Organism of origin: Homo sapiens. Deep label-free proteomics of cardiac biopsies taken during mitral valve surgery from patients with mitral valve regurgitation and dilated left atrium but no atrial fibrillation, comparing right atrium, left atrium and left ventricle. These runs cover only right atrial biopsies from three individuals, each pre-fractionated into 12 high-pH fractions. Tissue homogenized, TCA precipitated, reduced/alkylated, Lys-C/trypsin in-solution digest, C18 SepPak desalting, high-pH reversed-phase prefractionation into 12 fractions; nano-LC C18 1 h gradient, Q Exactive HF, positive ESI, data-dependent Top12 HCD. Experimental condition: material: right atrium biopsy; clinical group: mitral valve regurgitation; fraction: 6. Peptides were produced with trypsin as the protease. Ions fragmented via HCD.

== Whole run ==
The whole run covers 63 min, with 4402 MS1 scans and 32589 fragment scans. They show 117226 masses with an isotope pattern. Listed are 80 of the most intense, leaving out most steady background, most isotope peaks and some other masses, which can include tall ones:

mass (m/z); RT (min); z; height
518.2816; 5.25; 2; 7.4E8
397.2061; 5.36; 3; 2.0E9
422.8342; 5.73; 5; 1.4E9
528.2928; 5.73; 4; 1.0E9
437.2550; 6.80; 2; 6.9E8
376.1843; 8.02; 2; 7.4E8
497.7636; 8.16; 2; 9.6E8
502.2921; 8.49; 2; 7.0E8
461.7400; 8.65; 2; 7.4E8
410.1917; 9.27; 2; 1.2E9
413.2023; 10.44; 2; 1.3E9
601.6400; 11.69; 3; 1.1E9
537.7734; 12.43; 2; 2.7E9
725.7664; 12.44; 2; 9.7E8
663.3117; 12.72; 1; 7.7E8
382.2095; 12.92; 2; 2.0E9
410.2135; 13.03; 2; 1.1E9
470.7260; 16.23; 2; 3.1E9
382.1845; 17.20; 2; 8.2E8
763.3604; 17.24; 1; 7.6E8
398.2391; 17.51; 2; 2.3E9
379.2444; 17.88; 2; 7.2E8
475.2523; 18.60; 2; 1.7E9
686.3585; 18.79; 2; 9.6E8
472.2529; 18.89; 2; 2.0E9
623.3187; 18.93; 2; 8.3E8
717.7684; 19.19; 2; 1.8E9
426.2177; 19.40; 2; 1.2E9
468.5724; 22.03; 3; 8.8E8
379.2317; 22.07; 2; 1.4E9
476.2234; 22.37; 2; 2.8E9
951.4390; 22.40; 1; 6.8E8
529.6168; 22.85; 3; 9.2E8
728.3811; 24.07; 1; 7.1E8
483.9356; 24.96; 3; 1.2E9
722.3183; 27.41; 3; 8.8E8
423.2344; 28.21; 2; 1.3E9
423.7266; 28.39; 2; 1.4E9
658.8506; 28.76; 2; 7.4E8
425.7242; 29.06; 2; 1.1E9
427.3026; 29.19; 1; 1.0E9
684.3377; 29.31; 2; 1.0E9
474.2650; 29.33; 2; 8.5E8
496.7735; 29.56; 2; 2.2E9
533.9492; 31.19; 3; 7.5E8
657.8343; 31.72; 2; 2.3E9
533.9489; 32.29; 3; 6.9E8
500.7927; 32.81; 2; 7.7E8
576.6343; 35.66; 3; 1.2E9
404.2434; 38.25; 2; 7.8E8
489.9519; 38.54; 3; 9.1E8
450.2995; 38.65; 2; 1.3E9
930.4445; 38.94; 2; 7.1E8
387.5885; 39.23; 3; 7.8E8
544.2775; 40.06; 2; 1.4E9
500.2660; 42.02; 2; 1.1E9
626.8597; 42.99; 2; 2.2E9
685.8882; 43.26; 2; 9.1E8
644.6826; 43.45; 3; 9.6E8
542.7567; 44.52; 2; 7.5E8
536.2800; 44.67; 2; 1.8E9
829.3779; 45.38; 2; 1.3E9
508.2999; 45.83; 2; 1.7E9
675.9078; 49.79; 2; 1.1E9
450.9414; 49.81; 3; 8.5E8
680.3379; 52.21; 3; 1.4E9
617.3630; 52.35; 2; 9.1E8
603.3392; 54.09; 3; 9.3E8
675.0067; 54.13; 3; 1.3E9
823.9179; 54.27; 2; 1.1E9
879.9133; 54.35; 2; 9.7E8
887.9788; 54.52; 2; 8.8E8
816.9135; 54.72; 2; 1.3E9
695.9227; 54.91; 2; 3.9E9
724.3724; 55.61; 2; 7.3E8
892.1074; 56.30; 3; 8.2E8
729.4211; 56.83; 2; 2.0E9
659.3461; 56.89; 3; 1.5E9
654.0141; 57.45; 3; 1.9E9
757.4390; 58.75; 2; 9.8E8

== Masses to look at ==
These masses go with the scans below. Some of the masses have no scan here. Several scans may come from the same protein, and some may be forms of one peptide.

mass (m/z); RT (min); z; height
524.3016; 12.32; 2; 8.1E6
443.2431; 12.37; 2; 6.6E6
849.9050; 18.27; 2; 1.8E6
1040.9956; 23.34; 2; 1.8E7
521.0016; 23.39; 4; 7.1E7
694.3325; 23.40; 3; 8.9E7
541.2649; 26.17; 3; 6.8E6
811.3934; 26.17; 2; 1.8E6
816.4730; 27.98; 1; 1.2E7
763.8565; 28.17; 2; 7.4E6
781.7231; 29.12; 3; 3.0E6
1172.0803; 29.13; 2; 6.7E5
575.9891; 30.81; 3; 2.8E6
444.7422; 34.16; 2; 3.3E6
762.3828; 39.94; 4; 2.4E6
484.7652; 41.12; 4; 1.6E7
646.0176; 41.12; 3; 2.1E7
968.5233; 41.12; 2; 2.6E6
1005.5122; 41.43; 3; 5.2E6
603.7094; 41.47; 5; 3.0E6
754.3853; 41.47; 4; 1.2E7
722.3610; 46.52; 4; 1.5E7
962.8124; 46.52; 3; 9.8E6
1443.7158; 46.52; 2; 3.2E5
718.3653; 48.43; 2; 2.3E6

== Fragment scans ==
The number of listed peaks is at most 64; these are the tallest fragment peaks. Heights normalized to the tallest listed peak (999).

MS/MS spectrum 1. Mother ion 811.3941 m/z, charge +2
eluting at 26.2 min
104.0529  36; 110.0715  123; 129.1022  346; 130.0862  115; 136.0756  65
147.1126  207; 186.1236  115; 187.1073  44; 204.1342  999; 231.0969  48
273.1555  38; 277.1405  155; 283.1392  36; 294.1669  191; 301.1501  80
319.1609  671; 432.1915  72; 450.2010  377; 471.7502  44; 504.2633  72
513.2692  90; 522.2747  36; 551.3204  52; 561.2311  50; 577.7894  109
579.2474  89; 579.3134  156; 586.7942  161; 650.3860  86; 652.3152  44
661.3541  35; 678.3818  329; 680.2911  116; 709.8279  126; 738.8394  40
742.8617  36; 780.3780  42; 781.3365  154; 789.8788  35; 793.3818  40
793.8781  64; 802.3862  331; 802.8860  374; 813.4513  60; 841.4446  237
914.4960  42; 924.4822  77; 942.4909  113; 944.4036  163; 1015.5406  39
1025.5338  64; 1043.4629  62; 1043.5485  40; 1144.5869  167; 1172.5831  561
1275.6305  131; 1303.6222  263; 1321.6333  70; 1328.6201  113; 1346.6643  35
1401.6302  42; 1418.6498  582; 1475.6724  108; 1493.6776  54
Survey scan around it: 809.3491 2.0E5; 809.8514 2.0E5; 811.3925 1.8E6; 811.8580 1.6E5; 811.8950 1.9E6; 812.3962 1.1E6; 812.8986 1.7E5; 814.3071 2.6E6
Fragment assignments: {"M immonium": 104.05, "H immonium": 110.07, "y1-H2O": 129.10, "y1-NH3": 130.09, "Y immonium": 136.08, "y1": 147.11, "y2-H2O": 186.12, "y2-NH3": 187.11, "y2": 204.13, "int TE": 231.10, "b2-NH3": 277.14, "b2": 294.17, "y3-H2O": 301.15, "y3": 319.16, "y4-H2O": 432.19, "y4": 450.20, "b7^2": 471.75, "b8-H2O^2": 513.27, "b8^2": 522.27, "a4": 551.32, "y5-H2O": 561.23, "b9-H2O^2": 577.79, "y5": 579.25, "b4": 579.31, "b9^2": 586.79, "a5": 650.39, "b10^2": 652.32, "b5-NH3": 661.35, "b5": 678.38, "y6": 680.29, "b11^2": 709.83, "y12^2": 742.86, "y7": 781.34, "p-H2O^2": 802.39, "p-NH3^2": 802.89, "a6": 813.45, "b6": 841.44, "a7": 914.50, "b7-H2O": 924.48, "b7": 942.49, "y8": 944.40, "a8": 1015.54, "b8-H2O": 1025.53, "y9": 1043.46, "b8": 1043.55, "a9": 1144.59, "b9": 1172.58, "a10": 1275.63, "b10": 1303.62, "y11": 1328.62, "b11-NH3": 1401.63, "b11": 1418.65, "b12": 1475.67}
Call: HRWVVYTTEMN[Deamidated]GK
Chance of being right: 0.99
Other candidates: none

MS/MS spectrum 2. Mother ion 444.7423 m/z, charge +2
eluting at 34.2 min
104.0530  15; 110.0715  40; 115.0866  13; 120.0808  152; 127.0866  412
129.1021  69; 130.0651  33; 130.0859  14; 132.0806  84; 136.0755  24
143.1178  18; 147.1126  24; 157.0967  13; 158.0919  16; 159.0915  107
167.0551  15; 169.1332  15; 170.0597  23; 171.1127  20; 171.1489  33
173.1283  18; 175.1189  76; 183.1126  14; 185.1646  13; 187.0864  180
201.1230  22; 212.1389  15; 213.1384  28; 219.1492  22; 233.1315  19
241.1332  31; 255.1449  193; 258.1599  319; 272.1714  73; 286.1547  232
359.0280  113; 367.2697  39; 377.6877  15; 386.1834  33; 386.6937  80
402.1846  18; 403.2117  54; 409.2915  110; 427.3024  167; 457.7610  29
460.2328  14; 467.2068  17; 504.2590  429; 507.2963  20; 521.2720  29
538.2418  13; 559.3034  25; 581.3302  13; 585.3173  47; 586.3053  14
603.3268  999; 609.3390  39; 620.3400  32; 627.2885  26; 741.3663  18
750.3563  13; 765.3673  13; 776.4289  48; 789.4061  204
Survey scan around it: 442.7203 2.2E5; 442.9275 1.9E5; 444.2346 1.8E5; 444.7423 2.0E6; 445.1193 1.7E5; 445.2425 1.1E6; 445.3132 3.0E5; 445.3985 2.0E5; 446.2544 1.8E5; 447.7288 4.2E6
Fragment assignments: {"M immonium": 104.05, "y1-NH3": 158.09, "W immonium": 159.09, "int VT-CO": 173.13, "y1": 175.12, "int VT-H2O": 183.11, "int VT": 201.12, "y2-NH3": 255.14, "a2": 258.16, "y2": 272.17, "b2": 286.15, "y3-NH3": 386.18, "y6-NH3^2": 386.69, "y3": 403.21, "y4": 504.26, "y5-H2O": 585.32, "y5-NH3": 586.31, "y5": 603.33, "y6": 789.41}
Call: VWVTMPR
Chance of being right: 0.99
Other candidates: none

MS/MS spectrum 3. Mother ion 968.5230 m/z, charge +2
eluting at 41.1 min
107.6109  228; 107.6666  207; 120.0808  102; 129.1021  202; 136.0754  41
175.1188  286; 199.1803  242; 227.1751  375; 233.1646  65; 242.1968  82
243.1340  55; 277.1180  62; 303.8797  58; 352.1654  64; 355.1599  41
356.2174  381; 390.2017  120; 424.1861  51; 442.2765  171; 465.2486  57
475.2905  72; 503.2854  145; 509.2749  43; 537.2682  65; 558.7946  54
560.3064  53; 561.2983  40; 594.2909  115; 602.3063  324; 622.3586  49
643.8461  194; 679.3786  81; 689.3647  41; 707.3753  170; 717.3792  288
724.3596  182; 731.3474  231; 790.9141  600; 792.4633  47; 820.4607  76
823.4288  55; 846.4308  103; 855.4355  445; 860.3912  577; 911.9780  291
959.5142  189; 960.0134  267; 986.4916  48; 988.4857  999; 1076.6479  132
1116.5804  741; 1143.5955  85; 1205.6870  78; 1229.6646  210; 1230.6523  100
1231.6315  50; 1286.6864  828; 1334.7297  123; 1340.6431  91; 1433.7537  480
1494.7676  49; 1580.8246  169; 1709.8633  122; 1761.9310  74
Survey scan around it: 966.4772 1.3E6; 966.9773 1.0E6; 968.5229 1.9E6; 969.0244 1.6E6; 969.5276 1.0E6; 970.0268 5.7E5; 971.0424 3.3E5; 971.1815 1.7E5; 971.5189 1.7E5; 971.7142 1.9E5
Fragment assignments: {"F immonium": 120.08, "y1": 175.12, "a2": 199.18, "b2": 227.18, "int LE": 243.13, "int EF": 277.12, "int FFG": 352.17, "b3": 356.22, "int LEF": 390.20, "int EFF": 424.19, "y4": 442.28, "int FFGL": 465.25, "a4": 475.29, "b4": 503.29, "int LEFF": 537.27, "y9^2": 558.79, "y5": 602.31, "y11^2": 643.85, "a6": 679.38, "b6-H2O": 689.36, "b6": 707.38, "y12^2": 717.38, "y6": 731.35, "y13^2": 790.91, "a7": 792.46, "b7": 820.46, "y14-H2O^2": 846.43, "y14^2": 855.44, "y7": 860.39, "y15^2": 911.98, "p-H2O^2": 959.51, "p-NH3^2": 960.01, "y8": 988.49, "b9": 1076.65, "y9": 1116.58, "b10": 1205.69, "y10": 1229.66, "y11": 1286.69, "b11": 1334.73, "y12": 1433.75, "b12": 1494.77, "y13": 1580.82, "y14": 1709.86, "b15": 1761.93}
Call: ILEFFGLKKEEC[Carbamidomethyl]PAVR
Chance of being right: 0.99
Other candidates: none

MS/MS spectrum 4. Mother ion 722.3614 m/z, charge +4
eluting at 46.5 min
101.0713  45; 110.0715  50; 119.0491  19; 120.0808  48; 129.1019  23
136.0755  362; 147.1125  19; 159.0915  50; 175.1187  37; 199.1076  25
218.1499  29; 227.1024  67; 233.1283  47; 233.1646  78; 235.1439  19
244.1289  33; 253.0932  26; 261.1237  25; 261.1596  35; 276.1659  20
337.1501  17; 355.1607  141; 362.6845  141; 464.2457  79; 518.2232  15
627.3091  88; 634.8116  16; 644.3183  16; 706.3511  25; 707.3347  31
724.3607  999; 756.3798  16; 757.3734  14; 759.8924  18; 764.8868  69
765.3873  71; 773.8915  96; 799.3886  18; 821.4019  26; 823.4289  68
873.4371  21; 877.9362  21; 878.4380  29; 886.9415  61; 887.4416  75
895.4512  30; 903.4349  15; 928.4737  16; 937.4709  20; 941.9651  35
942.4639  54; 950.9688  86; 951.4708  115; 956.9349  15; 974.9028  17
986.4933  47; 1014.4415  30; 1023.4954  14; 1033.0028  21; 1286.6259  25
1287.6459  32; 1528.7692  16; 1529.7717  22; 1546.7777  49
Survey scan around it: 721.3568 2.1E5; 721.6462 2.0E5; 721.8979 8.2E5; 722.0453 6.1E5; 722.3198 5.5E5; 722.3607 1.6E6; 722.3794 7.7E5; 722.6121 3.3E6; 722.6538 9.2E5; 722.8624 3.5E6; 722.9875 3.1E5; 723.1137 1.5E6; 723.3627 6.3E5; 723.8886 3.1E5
Fragment assignments: {"Q immonium": 101.07, "H immonium": 110.07, "F immonium": 120.08, "Y immonium": 136.08, "W immonium": 159.09, "y1": 175.12, "int TP": 199.11, "int PE": 227.10, "int PY-CO": 233.13, "a2": 233.16, "int PY": 261.12, "b2": 261.16, "y2": 276.17, "int PEQ-H2O": 337.15, "int PEQ": 355.16, "y6^2": 362.68, "y4": 464.25, "int PEQY": 518.22, "y5": 627.31, "b5-H2O": 644.32, "y6-H2O": 706.35, "y6-NH3": 707.33, "y6": 724.36, "b13-H2O^2": 764.89, "b13-H2O^2 isotope": 765.39, "b13^2": 773.89, "b6": 799.39, "y7": 823.43, "b15-H2O^2": 877.94, "b15-H2O^2 isotope": 878.44, "b15^2": 886.94, "b15^2 isotope": 887.44, "b16-H2O^2": 941.97, "b16-NH3^2": 942.46, "b16^2": 950.97, "b16^2 isotope": 951.47, "y8": 986.49, "b17-H2O^2": 1023.50, "b13-H2O": 1528.77, "b13-H2O isotope": 1529.77, "b13": 1546.78}
Call: FIWTNHKFNVTGTPEQYVPYSTTR
Chance of being right: 0.99
Other candidates: none

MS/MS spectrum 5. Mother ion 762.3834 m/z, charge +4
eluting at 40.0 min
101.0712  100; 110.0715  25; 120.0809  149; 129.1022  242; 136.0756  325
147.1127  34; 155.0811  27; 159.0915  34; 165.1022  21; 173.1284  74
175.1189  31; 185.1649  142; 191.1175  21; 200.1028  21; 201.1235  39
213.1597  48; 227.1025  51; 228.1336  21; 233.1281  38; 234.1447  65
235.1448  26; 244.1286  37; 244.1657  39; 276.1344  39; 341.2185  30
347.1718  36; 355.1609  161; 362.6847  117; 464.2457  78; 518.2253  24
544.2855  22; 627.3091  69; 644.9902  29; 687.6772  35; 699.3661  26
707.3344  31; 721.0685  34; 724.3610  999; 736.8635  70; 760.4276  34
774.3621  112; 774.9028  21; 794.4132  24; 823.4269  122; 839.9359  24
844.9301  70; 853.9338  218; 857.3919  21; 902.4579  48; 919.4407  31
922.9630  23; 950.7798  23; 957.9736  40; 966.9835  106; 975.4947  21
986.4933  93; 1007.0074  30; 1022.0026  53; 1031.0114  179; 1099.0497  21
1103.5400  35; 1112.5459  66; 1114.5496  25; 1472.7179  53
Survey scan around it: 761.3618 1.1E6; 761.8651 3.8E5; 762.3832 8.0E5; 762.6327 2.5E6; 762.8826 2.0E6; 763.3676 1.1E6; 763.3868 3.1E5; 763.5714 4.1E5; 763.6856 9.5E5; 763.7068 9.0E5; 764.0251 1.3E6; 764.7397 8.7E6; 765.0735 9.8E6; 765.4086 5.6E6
Fragment assignments: {"Q immonium": 101.07, "H immonium": 110.07, "F immonium": 120.08, "Y immonium": 136.08, "W immonium": 159.09, "int VT-CO": 173.13, "y1": 175.12, "int VT": 201.12, "int PE": 227.10, "int PEQ": 355.16, "y6^2": 362.68, "y4": 464.25, "int PEQY": 518.23, "b8^2": 544.29, "y5": 627.31, "b16^3": 644.99, "b17^3": 687.68, "y6-NH3": 707.33, "y6": 724.36, "b12^2": 774.90, "b13-H2O^2": 794.41, "y7": 823.43, "b14-H2O^2": 844.93, "b14^2": 853.93, "b15^2": 902.46, "b16-H2O^2": 957.97, "b16^2": 966.98, "y8": 986.49, "b17-H2O^2": 1022.00, "b17^2": 1031.01, "b18-H2O^2": 1103.54, "b18^2": 1112.55, "y9": 1114.55}
Call: KFIW[Dioxidation]TNHKFNVTGTPEQYVPYSTTR
Chance of being right: 0.35
Other candidates: none

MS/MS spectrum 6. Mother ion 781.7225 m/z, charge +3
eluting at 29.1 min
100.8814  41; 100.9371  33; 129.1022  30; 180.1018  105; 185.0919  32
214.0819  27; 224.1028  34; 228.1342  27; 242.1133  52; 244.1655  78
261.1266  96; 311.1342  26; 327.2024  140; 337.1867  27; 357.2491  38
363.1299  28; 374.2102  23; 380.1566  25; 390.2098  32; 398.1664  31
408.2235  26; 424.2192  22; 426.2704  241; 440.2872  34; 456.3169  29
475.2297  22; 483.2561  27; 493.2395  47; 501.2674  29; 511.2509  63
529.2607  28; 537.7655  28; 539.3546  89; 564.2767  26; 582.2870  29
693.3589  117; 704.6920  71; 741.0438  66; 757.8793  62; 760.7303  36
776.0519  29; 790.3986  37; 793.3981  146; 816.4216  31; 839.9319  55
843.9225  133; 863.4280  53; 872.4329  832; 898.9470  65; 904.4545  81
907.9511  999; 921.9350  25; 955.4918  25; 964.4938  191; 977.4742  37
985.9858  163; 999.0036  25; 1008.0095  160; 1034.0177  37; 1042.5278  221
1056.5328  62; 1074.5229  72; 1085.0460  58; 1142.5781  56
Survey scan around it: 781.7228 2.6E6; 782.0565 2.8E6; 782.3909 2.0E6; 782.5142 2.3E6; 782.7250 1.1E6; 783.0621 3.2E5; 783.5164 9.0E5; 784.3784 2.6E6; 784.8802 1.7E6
Fragment assignments: {"int PS": 185.09, "b3-H2O": 214.08, "int SGP-H2O": 224.10, "int SGP": 242.11, "b4-H2O": 311.13, "y4": 390.21, "b5-H2O": 398.17, "int PQTP": 424.22, "a6": 501.27, "b6-H2O": 511.25, "b6": 529.26, "b7-H2O": 582.29, "y13^2": 693.36, "y21^3": 704.69, "y14^2": 757.88, "p-NH3^3": 776.05, "y15^2": 793.40, "y8": 816.42, "y16^2": 843.92, "y17-H2O^2": 863.43, "y17^2": 872.43, "y18-H2O^2": 898.95, "y18^2": 907.95, "y19-H2O^2": 955.49, "y19^2": 964.49, "b20^2": 977.47, "y20-H2O^2": 999.00, "y20^2": 1008.01, "y11": 1142.58}
Call: SSGPSLAGTAESRPQTPLSEASGR
Chance of being right: 0.99
Other candidates: none

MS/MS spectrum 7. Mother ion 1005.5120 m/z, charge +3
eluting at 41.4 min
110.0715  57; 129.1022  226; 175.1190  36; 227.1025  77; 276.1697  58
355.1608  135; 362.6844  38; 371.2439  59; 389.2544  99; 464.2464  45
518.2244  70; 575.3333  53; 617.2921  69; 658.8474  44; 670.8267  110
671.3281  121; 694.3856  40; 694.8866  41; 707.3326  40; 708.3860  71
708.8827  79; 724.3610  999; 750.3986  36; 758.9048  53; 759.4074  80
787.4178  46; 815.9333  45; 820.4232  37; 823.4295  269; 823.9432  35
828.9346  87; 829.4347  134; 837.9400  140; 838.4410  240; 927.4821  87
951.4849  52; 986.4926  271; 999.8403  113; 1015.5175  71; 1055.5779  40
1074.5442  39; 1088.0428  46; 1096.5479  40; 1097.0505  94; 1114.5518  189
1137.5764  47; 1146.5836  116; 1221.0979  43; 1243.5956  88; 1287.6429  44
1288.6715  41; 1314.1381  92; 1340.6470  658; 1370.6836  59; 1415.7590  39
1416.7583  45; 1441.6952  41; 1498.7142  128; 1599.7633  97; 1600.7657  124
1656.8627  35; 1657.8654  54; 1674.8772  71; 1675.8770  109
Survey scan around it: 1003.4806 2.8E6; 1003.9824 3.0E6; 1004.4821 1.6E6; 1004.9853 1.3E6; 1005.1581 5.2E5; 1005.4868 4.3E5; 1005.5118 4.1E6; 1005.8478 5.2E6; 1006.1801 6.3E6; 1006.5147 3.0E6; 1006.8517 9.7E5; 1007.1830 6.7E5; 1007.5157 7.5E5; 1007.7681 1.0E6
Compared with scan 4, this peptide measures about 128.10 Da heavier. Recurring here: that scan's y1, y4, y6, y6^2, y7 and y8. Moved by the same mass, divided by the ion's charge: scan 4's b2 to 389.25 (b3 here), b6 to 927.48 (b7 here), b13 to 1674.88 (b14 here), b13^2 to 837.94 (b14^2 here).
Fragment assignments: {"H immonium": 110.07, "y1": 175.12, "int PE": 227.10, "b2": 276.17, "int PEQ": 355.16, "y6^2": 362.68, "b3-H2O": 371.24, "b3": 389.25, "y4": 464.25, "int PEQY": 518.22, "b4": 575.33, "int PEQYV": 617.29, "b10^2": 658.85, "y11^2": 670.83, "y11^2 isotope": 671.33, "y6-NH3": 707.33, "b11^2": 708.39, "b11^2 isotope": 708.88, "y6": 724.36, "b12-NH3^2": 750.40, "b12^2": 758.90, "b12^2 isotope": 759.41, "b13^2": 787.42, "y7": 823.43, "b14-H2O^2": 828.93, "b14-NH3^2": 829.43, "b14^2": 837.94, "b14^2 isotope": 838.44, "b7": 927.48, "y8": 986.49, "p-NH3^3": 999.84, "b8": 1055.58, "b18-NH3^2": 1088.04, "b18^2": 1096.55, "b18^2 isotope": 1097.05, "y9": 1114.55, "b19-NH3^2": 1137.58, "y10": 1243.60, "y11": 1340.65, "b11": 1415.76, "b11 isotope": 1416.76, "y12": 1441.70, "y13": 1498.71, "y14": 1599.76, "y14 isotope": 1600.77, "b14-H2O": 1656.86, "b14-H2O isotope": 1657.87, "b14": 1674.88, "b14 isotope": 1675.88}
Call: KFIWTNHKFNVTGTPEQYVPYSTTR
Chance of being right: 0.99
Other candidates: none

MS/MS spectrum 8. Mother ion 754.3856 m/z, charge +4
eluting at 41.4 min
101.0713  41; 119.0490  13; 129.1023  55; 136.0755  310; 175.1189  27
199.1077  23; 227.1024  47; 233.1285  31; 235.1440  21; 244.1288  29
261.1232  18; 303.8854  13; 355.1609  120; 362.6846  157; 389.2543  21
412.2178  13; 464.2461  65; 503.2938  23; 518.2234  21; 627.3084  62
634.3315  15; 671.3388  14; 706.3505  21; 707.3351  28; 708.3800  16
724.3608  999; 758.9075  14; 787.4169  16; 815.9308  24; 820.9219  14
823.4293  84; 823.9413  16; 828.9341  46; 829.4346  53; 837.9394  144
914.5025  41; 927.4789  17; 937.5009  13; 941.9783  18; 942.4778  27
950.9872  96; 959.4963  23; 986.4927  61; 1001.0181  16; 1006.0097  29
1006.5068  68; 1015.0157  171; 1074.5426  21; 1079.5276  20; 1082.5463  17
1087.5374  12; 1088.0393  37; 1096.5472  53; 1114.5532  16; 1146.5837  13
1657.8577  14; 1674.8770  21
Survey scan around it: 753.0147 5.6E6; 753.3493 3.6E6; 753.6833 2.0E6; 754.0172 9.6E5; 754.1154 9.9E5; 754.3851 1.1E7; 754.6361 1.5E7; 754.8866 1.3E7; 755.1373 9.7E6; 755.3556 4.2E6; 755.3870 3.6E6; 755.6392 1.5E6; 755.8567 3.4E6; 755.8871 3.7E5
Same neutral mass as scan 7, in a different charge state and at about the same time. The peaks in common include that scan's b18^2, y1, y4, y6, y6^2, y7, y8 and y9.
Fragment assignments: {"Q immonium": 101.07, "Y immonium": 136.08, "y1": 175.12, "int TP": 199.11, "int PE": 227.10, "int PY-CO": 233.13, "int PY": 261.12, "int PEQ": 355.16, "y6^2": 362.68, "b3": 389.25, "y7^2": 412.22, "y4": 464.25, "int PEQY": 518.22, "y5": 627.31, "b16^3": 634.33, "y6-H2O": 706.35, "y6-NH3": 707.34, "b11^2": 708.38, "y6": 724.36, "b12^2": 758.91, "b13^2": 787.42, "y7": 823.43, "b14-H2O^2": 828.93, "b14-NH3^2": 829.43, "b14^2": 837.94, "b7": 927.48, "b16-H2O^2": 941.98, "b16-NH3^2": 942.48, "b16^2": 950.99, "y8": 986.49, "b17-H2O^2": 1006.01, "b17-NH3^2": 1006.51, "b17^2": 1015.02, "b18-H2O^2": 1087.54, "b18-NH3^2": 1088.04, "b18^2": 1096.55, "y9": 1114.55, "b14-NH3": 1657.86, "b14": 1674.88}
Call: KFIWTNHKFNVTGTPEQYVPYSTTR
Chance of being right: 0.99
Other candidates: none

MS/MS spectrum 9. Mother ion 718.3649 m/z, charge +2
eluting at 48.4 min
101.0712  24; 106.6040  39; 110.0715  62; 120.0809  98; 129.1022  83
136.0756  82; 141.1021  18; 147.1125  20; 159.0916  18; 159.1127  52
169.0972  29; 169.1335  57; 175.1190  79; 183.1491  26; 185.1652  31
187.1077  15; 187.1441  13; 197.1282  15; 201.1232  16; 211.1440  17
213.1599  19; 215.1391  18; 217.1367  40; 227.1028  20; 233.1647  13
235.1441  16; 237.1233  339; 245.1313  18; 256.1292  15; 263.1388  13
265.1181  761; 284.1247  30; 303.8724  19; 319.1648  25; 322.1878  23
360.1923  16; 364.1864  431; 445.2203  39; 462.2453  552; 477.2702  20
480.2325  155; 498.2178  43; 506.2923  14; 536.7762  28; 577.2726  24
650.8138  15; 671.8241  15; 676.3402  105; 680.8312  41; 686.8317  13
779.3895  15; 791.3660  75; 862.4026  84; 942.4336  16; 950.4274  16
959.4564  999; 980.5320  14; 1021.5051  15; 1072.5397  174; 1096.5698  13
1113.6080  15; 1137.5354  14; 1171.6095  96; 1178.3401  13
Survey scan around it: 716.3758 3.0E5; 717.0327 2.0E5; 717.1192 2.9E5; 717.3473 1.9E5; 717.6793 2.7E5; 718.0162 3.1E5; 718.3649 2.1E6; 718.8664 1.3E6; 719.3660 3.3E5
Fragment assignments: {"Y immonium": 136.08, "int PA-CO": 141.10, "W immonium": 159.09, "int PA": 169.10, "y1": 175.12, "int LP-CO": 183.15, "int VL-CO": 185.17, "int LP": 211.14, "int VL": 213.16, "int YV-CO": 235.14, "a2": 237.12, "int YV": 263.14, "b2": 265.12, "int PAD": 284.12, "b3": 364.19, "y3-NH3": 445.22, "y3": 462.25, "b4": 477.27, "y8^2": 480.23, "int PADVD": 498.22, "y9^2": 536.78, "y4": 577.27, "y5": 676.34, "y6": 791.37, "y7": 862.40, "y8-NH3": 942.43, "y8": 959.46, "y9": 1072.54, "y10": 1171.61}
Call: TYVLPADVDPW[Trp->Kynurenin]R
Chance of being right: 0.90
Other candidates: none

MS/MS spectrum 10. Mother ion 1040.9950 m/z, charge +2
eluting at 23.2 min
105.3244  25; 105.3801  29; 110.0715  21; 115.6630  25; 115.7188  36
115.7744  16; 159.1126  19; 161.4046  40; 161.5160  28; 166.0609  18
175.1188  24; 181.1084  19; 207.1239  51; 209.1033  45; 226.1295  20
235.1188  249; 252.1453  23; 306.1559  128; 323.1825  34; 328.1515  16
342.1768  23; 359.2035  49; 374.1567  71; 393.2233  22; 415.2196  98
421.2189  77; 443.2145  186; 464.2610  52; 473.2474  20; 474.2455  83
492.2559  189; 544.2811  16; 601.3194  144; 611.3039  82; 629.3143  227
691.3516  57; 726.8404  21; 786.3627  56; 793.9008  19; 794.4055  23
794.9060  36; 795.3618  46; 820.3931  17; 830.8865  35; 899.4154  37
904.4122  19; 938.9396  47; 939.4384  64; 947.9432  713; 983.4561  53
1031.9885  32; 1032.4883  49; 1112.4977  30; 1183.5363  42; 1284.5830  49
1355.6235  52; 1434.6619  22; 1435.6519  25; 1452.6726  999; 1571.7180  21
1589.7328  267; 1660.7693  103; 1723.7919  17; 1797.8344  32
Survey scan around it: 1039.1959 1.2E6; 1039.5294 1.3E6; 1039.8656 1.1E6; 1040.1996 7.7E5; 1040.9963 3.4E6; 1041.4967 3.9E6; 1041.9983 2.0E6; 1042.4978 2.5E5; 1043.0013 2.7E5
Fragment assignments: {"H immonium": 110.07, "a2": 159.11, "y1": 175.12, "int HA-CO": 181.11, "int PH-CO": 207.12, "int HA": 209.10, "int PH": 235.12, "int PHA": 306.16, "y3-NH3": 342.18, "y3": 359.20, "a4": 393.22, "b4": 421.22, "int PHAH": 443.21, "a5": 464.26, "y4": 473.25, "b5-H2O": 474.25, "b5": 492.26, "y5": 544.28, "a6": 601.32, "b6-H2O": 611.30, "b6": 629.31, "y6": 691.35, "y13^2": 726.84, "y14-H2O^2": 786.36, "y7": 820.39, "y15^2": 830.89, "y16^2": 899.42, "y17-H2O^2": 938.94, "y17-NH3^2": 939.44, "y17^2": 947.94, "y8": 983.46, "p-H2O^2": 1031.99, "p-NH3^2": 1032.49, "y9": 1112.50, "y10": 1183.54, "y11": 1284.58, "y12": 1355.62, "y13-H2O": 1434.66, "y13-NH3": 1435.65, "y13": 1452.67, "y14-H2O": 1571.72, "y14": 1589.73, "y15": 1660.77, "y16": 1797.83}
Call: SVPHAHPATAEYEFANPSR
Chance of being right: 0.99
Other candidates: none

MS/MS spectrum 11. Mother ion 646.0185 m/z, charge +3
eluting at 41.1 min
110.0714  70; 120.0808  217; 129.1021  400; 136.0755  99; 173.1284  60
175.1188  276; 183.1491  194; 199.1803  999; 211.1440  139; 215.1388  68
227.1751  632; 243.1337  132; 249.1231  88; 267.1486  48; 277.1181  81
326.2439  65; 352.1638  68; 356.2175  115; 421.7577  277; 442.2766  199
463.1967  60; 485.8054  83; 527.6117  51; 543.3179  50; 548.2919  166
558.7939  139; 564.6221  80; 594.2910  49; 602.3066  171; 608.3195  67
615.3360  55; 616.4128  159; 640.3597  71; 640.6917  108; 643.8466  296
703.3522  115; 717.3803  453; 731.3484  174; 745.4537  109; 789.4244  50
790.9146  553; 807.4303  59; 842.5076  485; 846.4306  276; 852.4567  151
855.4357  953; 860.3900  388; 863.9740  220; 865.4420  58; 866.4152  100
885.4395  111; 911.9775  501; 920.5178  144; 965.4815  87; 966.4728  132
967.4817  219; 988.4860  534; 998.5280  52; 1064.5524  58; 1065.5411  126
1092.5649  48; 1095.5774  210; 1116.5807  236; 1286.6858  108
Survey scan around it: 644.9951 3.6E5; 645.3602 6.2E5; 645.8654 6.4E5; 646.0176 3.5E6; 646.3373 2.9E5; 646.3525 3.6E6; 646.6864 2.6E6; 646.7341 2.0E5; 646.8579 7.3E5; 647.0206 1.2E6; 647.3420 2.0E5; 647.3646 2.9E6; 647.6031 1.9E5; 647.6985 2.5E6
Same neutral mass as scan 3, in a different charge state and at about the same time. Recurring here: scan 3's y9, y9^2, y11, y11^2, y12^2, y13^2, y14^2 and y15^2.
Fragment assignments: {"F immonium": 120.08, "y1": 175.12, "a2": 199.18, "int LE-CO": 215.14, "b2": 227.18, "int LE": 243.13, "int EF-CO": 249.12, "int EF": 277.12, "int FFG": 352.16, "b3": 356.22, "y4": 442.28, "y13^3": 527.61, "y9^2": 558.79, "y5": 602.31, "y15^3": 608.32, "y10^2": 615.34, "y11^2": 643.85, "y12^2": 717.38, "y6": 731.35, "y13^2": 790.91, "y14-H2O^2": 846.43, "y14^2": 855.44, "y7": 860.39, "y15^2": 911.98, "y8": 988.49, "y9": 1116.58, "y11": 1286.69}
Call: ILEFFGLKKEEC[Carbamidomethyl]PAVR
Chance of being right: 0.99
Other candidates: none

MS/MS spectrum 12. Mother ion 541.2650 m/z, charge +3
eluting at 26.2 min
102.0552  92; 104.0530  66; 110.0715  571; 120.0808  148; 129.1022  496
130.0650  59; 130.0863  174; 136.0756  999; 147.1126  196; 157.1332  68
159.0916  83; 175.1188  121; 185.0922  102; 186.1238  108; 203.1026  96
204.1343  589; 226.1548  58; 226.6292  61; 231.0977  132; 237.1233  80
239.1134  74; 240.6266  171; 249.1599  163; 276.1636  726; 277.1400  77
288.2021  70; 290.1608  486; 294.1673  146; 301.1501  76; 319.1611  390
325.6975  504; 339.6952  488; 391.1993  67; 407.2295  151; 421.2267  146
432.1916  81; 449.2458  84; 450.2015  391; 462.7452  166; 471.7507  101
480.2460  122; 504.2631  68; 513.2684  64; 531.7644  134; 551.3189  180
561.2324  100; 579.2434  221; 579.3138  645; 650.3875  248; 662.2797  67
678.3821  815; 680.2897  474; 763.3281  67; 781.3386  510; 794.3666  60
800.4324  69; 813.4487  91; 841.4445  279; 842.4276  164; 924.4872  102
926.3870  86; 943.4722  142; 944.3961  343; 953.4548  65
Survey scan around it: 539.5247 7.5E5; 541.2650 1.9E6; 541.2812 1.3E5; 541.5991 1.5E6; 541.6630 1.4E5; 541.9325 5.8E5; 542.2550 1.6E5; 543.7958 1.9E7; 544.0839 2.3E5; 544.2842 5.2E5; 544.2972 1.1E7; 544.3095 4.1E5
The same neutral mass as scan 1, at another charge and at about the same time. The peaks in common include scan 1's y1, y2, y3, y4, y5, y6, y7 and y8.
Fragment assignments: {"E immonium": 102.06, "M immonium": 104.05, "H immonium": 110.07, "y1-H2O": 129.10, "y1-NH3": 130.09, "Y immonium": 136.08, "y1": 147.11, "W immonium": 159.09, "int TT-H2O": 185.09, "y2-H2O": 186.12, "int TT": 203.10, "y2": 204.13, "int TE": 231.10, "b3^2": 240.63, "b2-NH3": 277.14, "b4^2": 290.16, "b2": 294.17, "y3-H2O": 301.15, "y3": 319.16, "b5^2": 339.70, "b6^2": 421.23, "y4-H2O": 432.19, "y4": 450.20, "b7-H2O^2": 462.75, "b7^2": 471.75, "b3": 480.25, "b8-H2O^2": 513.27, "a4": 551.32, "y5-H2O": 561.23, "y5": 579.24, "b4": 579.31, "a5": 650.39, "y6-H2O": 662.28, "b5": 678.38, "y6": 680.29, "y7-H2O": 763.33, "y7": 781.34, "a6": 813.45, "b6": 841.44, "b7-H2O": 924.49, "y8-H2O": 926.39, "y8": 944.40}
Call: HRWVVYTTEMN[Deamidated]GK
Chance of being right: 0.99
Other candidates: none

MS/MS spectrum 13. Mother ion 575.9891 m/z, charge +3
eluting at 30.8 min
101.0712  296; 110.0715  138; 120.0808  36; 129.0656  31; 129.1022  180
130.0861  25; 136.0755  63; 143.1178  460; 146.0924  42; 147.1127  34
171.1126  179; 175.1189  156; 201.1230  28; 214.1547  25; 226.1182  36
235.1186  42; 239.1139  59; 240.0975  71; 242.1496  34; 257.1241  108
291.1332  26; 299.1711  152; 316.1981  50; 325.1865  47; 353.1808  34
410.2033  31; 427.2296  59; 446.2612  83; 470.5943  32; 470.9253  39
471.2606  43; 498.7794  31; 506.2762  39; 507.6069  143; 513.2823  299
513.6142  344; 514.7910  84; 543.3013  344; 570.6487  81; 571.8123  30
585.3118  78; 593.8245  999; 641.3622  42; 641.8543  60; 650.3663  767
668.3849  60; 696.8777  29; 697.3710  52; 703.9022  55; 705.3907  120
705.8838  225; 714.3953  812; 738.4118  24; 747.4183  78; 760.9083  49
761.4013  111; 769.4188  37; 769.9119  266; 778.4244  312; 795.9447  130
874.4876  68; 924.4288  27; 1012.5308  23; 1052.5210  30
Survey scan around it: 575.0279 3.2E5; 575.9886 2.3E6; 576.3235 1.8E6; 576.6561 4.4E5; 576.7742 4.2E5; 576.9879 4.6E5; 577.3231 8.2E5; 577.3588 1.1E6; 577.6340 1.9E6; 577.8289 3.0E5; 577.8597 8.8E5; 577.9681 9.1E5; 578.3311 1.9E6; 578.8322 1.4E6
Fragment assignments: {"Q immonium": 101.07, "H immonium": 110.07, "Y immonium": 136.08, "a2": 143.12, "b2": 171.11, "y1": 175.12, "int LQ-CO": 214.15, "int LQ": 242.15, "int QQ": 257.12, "b3": 299.17, "b4-NH3": 410.20, "b4": 427.23, "y8^2": 446.26, "y9-NH3^2": 506.28, "y9^2": 514.79, "y10^2": 543.30, "y11-NH3^2": 585.31, "y11^2": 593.82, "b6": 641.36, "y12-NH3^2": 641.85, "y12^2": 650.37, "y13-H2O^2": 705.39, "y13-NH3^2": 705.88, "y13^2": 714.40, "y14-H2O^2": 769.42, "y14-NH3^2": 769.91, "y14^2": 778.42, "y8-NH3": 874.49}
Call: GLQQITGHGGLRGYLR
Chance of being right: 0.99
Other candidates: none

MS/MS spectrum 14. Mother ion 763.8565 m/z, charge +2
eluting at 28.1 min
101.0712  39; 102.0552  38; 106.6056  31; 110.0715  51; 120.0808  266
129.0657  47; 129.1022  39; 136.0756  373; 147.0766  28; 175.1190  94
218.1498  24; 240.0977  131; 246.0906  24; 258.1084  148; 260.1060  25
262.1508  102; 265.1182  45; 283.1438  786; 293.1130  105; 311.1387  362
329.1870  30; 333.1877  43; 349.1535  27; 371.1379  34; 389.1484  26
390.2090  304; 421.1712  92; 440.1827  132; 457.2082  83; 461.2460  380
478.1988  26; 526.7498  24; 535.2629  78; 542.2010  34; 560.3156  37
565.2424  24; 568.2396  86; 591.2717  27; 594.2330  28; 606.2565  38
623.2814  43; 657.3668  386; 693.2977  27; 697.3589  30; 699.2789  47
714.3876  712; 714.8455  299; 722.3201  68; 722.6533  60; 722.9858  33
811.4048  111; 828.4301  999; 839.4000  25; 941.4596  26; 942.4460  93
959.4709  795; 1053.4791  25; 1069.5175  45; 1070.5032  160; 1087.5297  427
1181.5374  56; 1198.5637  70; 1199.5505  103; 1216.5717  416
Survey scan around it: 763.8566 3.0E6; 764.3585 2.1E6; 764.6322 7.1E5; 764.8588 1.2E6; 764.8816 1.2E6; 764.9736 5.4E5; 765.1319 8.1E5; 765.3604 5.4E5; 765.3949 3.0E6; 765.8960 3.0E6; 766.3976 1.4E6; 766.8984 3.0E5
Fragment assignments: {"Q immonium": 101.07, "E immonium": 102.06, "F immonium": 120.08, "int AG": 129.07, "Y immonium": 136.08, "y1": 175.12, "int EQ-H2O": 240.10, "int MN": 246.09, "int EQ": 258.11, "int QM": 260.11, "y2": 262.15, "int YE-CO": 265.12, "a2": 283.14, "int YE": 293.11, "b2": 311.14, "y7^2": 329.19, "y3": 333.19, "int EQM-H2O": 371.14, "int EQM": 389.15, "y4": 390.21, "int YEQ": 421.17, "b3": 440.18, "y5": 461.25, "y11-H2O^2": 535.26, "y6": 560.32, "b4": 568.24, "y7": 657.37, "y8-NH3": 697.36, "b5": 699.28, "y8": 714.39, "y9-NH3": 811.40, "y9": 828.43, "y10-H2O": 941.46, "y10-NH3": 942.45, "y10": 959.47, "y11-H2O": 1069.52, "y11-NH3": 1070.50, "y11": 1087.53, "y12-H2O": 1198.56, "y12-NH3": 1199.55, "y12": 1216.57}
Call: FYEQMNGPVAGASR
Chance of being right: 0.99
Other candidates: none

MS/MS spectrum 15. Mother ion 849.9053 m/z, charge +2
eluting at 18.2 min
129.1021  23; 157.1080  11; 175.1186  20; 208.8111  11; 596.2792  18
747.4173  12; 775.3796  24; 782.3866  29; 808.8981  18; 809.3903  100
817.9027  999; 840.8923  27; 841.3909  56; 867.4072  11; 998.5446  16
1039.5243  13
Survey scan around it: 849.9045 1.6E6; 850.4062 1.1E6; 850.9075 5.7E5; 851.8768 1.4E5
Fragment assignments: {"y1-H2O": 157.11, "y1": 175.12, "b4": 596.28, "p-CH4SO^2": 817.90, "p-H2O^2": 840.89, "p-NH3^2": 841.39, "y11-CH4SO": 1039.52}
Call: RFYEQM[Oxidation]NGPVAGASR
Chance of being right: 0.60
Other candidates: none

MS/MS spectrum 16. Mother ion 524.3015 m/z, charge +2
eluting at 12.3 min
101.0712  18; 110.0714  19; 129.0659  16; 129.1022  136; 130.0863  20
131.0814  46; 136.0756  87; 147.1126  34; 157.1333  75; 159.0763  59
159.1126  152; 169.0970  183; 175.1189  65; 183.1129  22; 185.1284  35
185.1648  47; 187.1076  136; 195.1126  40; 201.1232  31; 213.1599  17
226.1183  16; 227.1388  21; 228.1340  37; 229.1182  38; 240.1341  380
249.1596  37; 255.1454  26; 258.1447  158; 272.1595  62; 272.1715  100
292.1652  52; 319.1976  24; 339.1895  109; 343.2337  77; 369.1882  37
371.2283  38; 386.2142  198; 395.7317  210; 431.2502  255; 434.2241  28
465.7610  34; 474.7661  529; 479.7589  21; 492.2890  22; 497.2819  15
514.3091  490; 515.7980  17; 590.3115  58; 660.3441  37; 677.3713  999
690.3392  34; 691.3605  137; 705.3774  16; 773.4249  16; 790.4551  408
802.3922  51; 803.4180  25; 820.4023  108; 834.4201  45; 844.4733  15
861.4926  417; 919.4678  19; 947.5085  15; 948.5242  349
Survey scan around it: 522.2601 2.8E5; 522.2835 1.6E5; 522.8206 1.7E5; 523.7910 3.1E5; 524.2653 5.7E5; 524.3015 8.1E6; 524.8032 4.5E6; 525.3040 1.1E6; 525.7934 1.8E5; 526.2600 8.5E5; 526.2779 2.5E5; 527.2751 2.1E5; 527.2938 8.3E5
Fragment assignments: {"int SA-CO": 131.08, "Y immonium": 136.08, "int AL-CO": 157.13, "int SA": 159.08, "a2": 159.11, "b2-H2O": 169.10, "y1": 175.12, "int AL": 185.13, "b2": 187.11, "b3-H2O": 240.13, "y2-NH3": 255.15, "b3": 258.14, "int SAL": 272.16, "y2": 272.17, "int YK": 292.17, "y5^2": 339.19, "a4": 343.23, "y3-NH3": 369.19, "b4": 371.23, "y3": 386.21, "y6^2": 395.73, "y7^2": 431.25, "y8-H2O^2": 465.76, "y8^2": 474.77, "y4-NH3": 497.28, "y4": 514.31, "y5-NH3": 660.34, "y5": 677.37, "y6-NH3": 773.42, "y6": 790.46, "y7-NH3": 844.47, "y7": 861.49, "y8": 948.52}
Call: VSALYKNPR
Chance of being right: 0.99
Other candidates: none

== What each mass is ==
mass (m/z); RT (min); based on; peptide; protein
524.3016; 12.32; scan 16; VSALYKNPR; PYGM
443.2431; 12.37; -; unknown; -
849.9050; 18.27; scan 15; RFYEQM[Oxidation]NGPVAGASR (uncertain); EEF1D, if the peptide is right
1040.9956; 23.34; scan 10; SVPHAHPATAEYEFANPSR; HSPB2
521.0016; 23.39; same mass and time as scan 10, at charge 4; SVPHAHPATAEYEFANPSR; HSPB2
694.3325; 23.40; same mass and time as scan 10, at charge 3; SVPHAHPATAEYEFANPSR; HSPB2
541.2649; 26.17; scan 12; HRWVVYTTEMN[Deamidated]GK; NDUFA12
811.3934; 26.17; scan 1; HRWVVYTTEMN[Deamidated]GK; NDUFA12
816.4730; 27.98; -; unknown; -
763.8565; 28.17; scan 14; FYEQMNGPVAGASR; EEF1D
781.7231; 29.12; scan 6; SSGPSLAGTAESRPQTPLSEASGR; SPEG
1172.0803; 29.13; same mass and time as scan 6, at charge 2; SSGPSLAGTAESRPQTPLSEASGR; SPEG
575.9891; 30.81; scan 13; GLQQITGHGGLRGYLR; NDUFA12
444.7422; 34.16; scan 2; VWVTMPR; SPEG
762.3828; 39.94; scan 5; KFIW[Dioxidation]TNHKFNVTGTPEQYVPYSTTR (only a guess); NDUFA12, if the peptide is right
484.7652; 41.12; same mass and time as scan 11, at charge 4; ILEFFGLKKEEC[Carbamidomethyl]PAVR; P4HB
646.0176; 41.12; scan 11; ILEFFGLKKEEC[Carbamidomethyl]PAVR; P4HB
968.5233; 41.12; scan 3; ILEFFGLKKEEC[Carbamidomethyl]PAVR; P4HB
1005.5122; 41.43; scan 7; KFIWTNHKFNVTGTPEQYVPYSTTR; NDUFA12
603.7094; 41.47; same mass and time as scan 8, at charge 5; KFIWTNHKFNVTGTPEQYVPYSTTR; NDUFA12
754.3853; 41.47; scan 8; KFIWTNHKFNVTGTPEQYVPYSTTR; NDUFA12
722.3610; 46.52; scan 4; FIWTNHKFNVTGTPEQYVPYSTTR; NDUFA12
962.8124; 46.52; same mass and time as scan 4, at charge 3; FIWTNHKFNVTGTPEQYVPYSTTR; NDUFA12
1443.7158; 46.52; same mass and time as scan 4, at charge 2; FIWTNHKFNVTGTPEQYVPYSTTR; NDUFA12
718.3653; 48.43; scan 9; TYVLPADVDPW[Trp->Kynurenin]R; HSPB2

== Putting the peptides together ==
- Scans 1, 4, 7, 8, 12 and 13: 4 peptides of NADH dehydrogenase [ubiquinone] 1 alpha subcomplex subunit 12 (NDUFA12, Q9UI09). These scans cover residues 10-25, 59-71 and 107-131 of its 145 residues. Scan 5 may belong here too.
- Scans 2 and 6: 2 peptides of Striated muscle preferentially expressed protein kinase (SPEG, Q15772). These scans cover residues 360-383 and 1904-1910 of its 3267 residues.
- Scans 9 and 10: 2 peptides of Heat shock protein beta-2 (HSPB2, Q16082). These scans cover residues 5-23 and 120-131 of its 182 residues.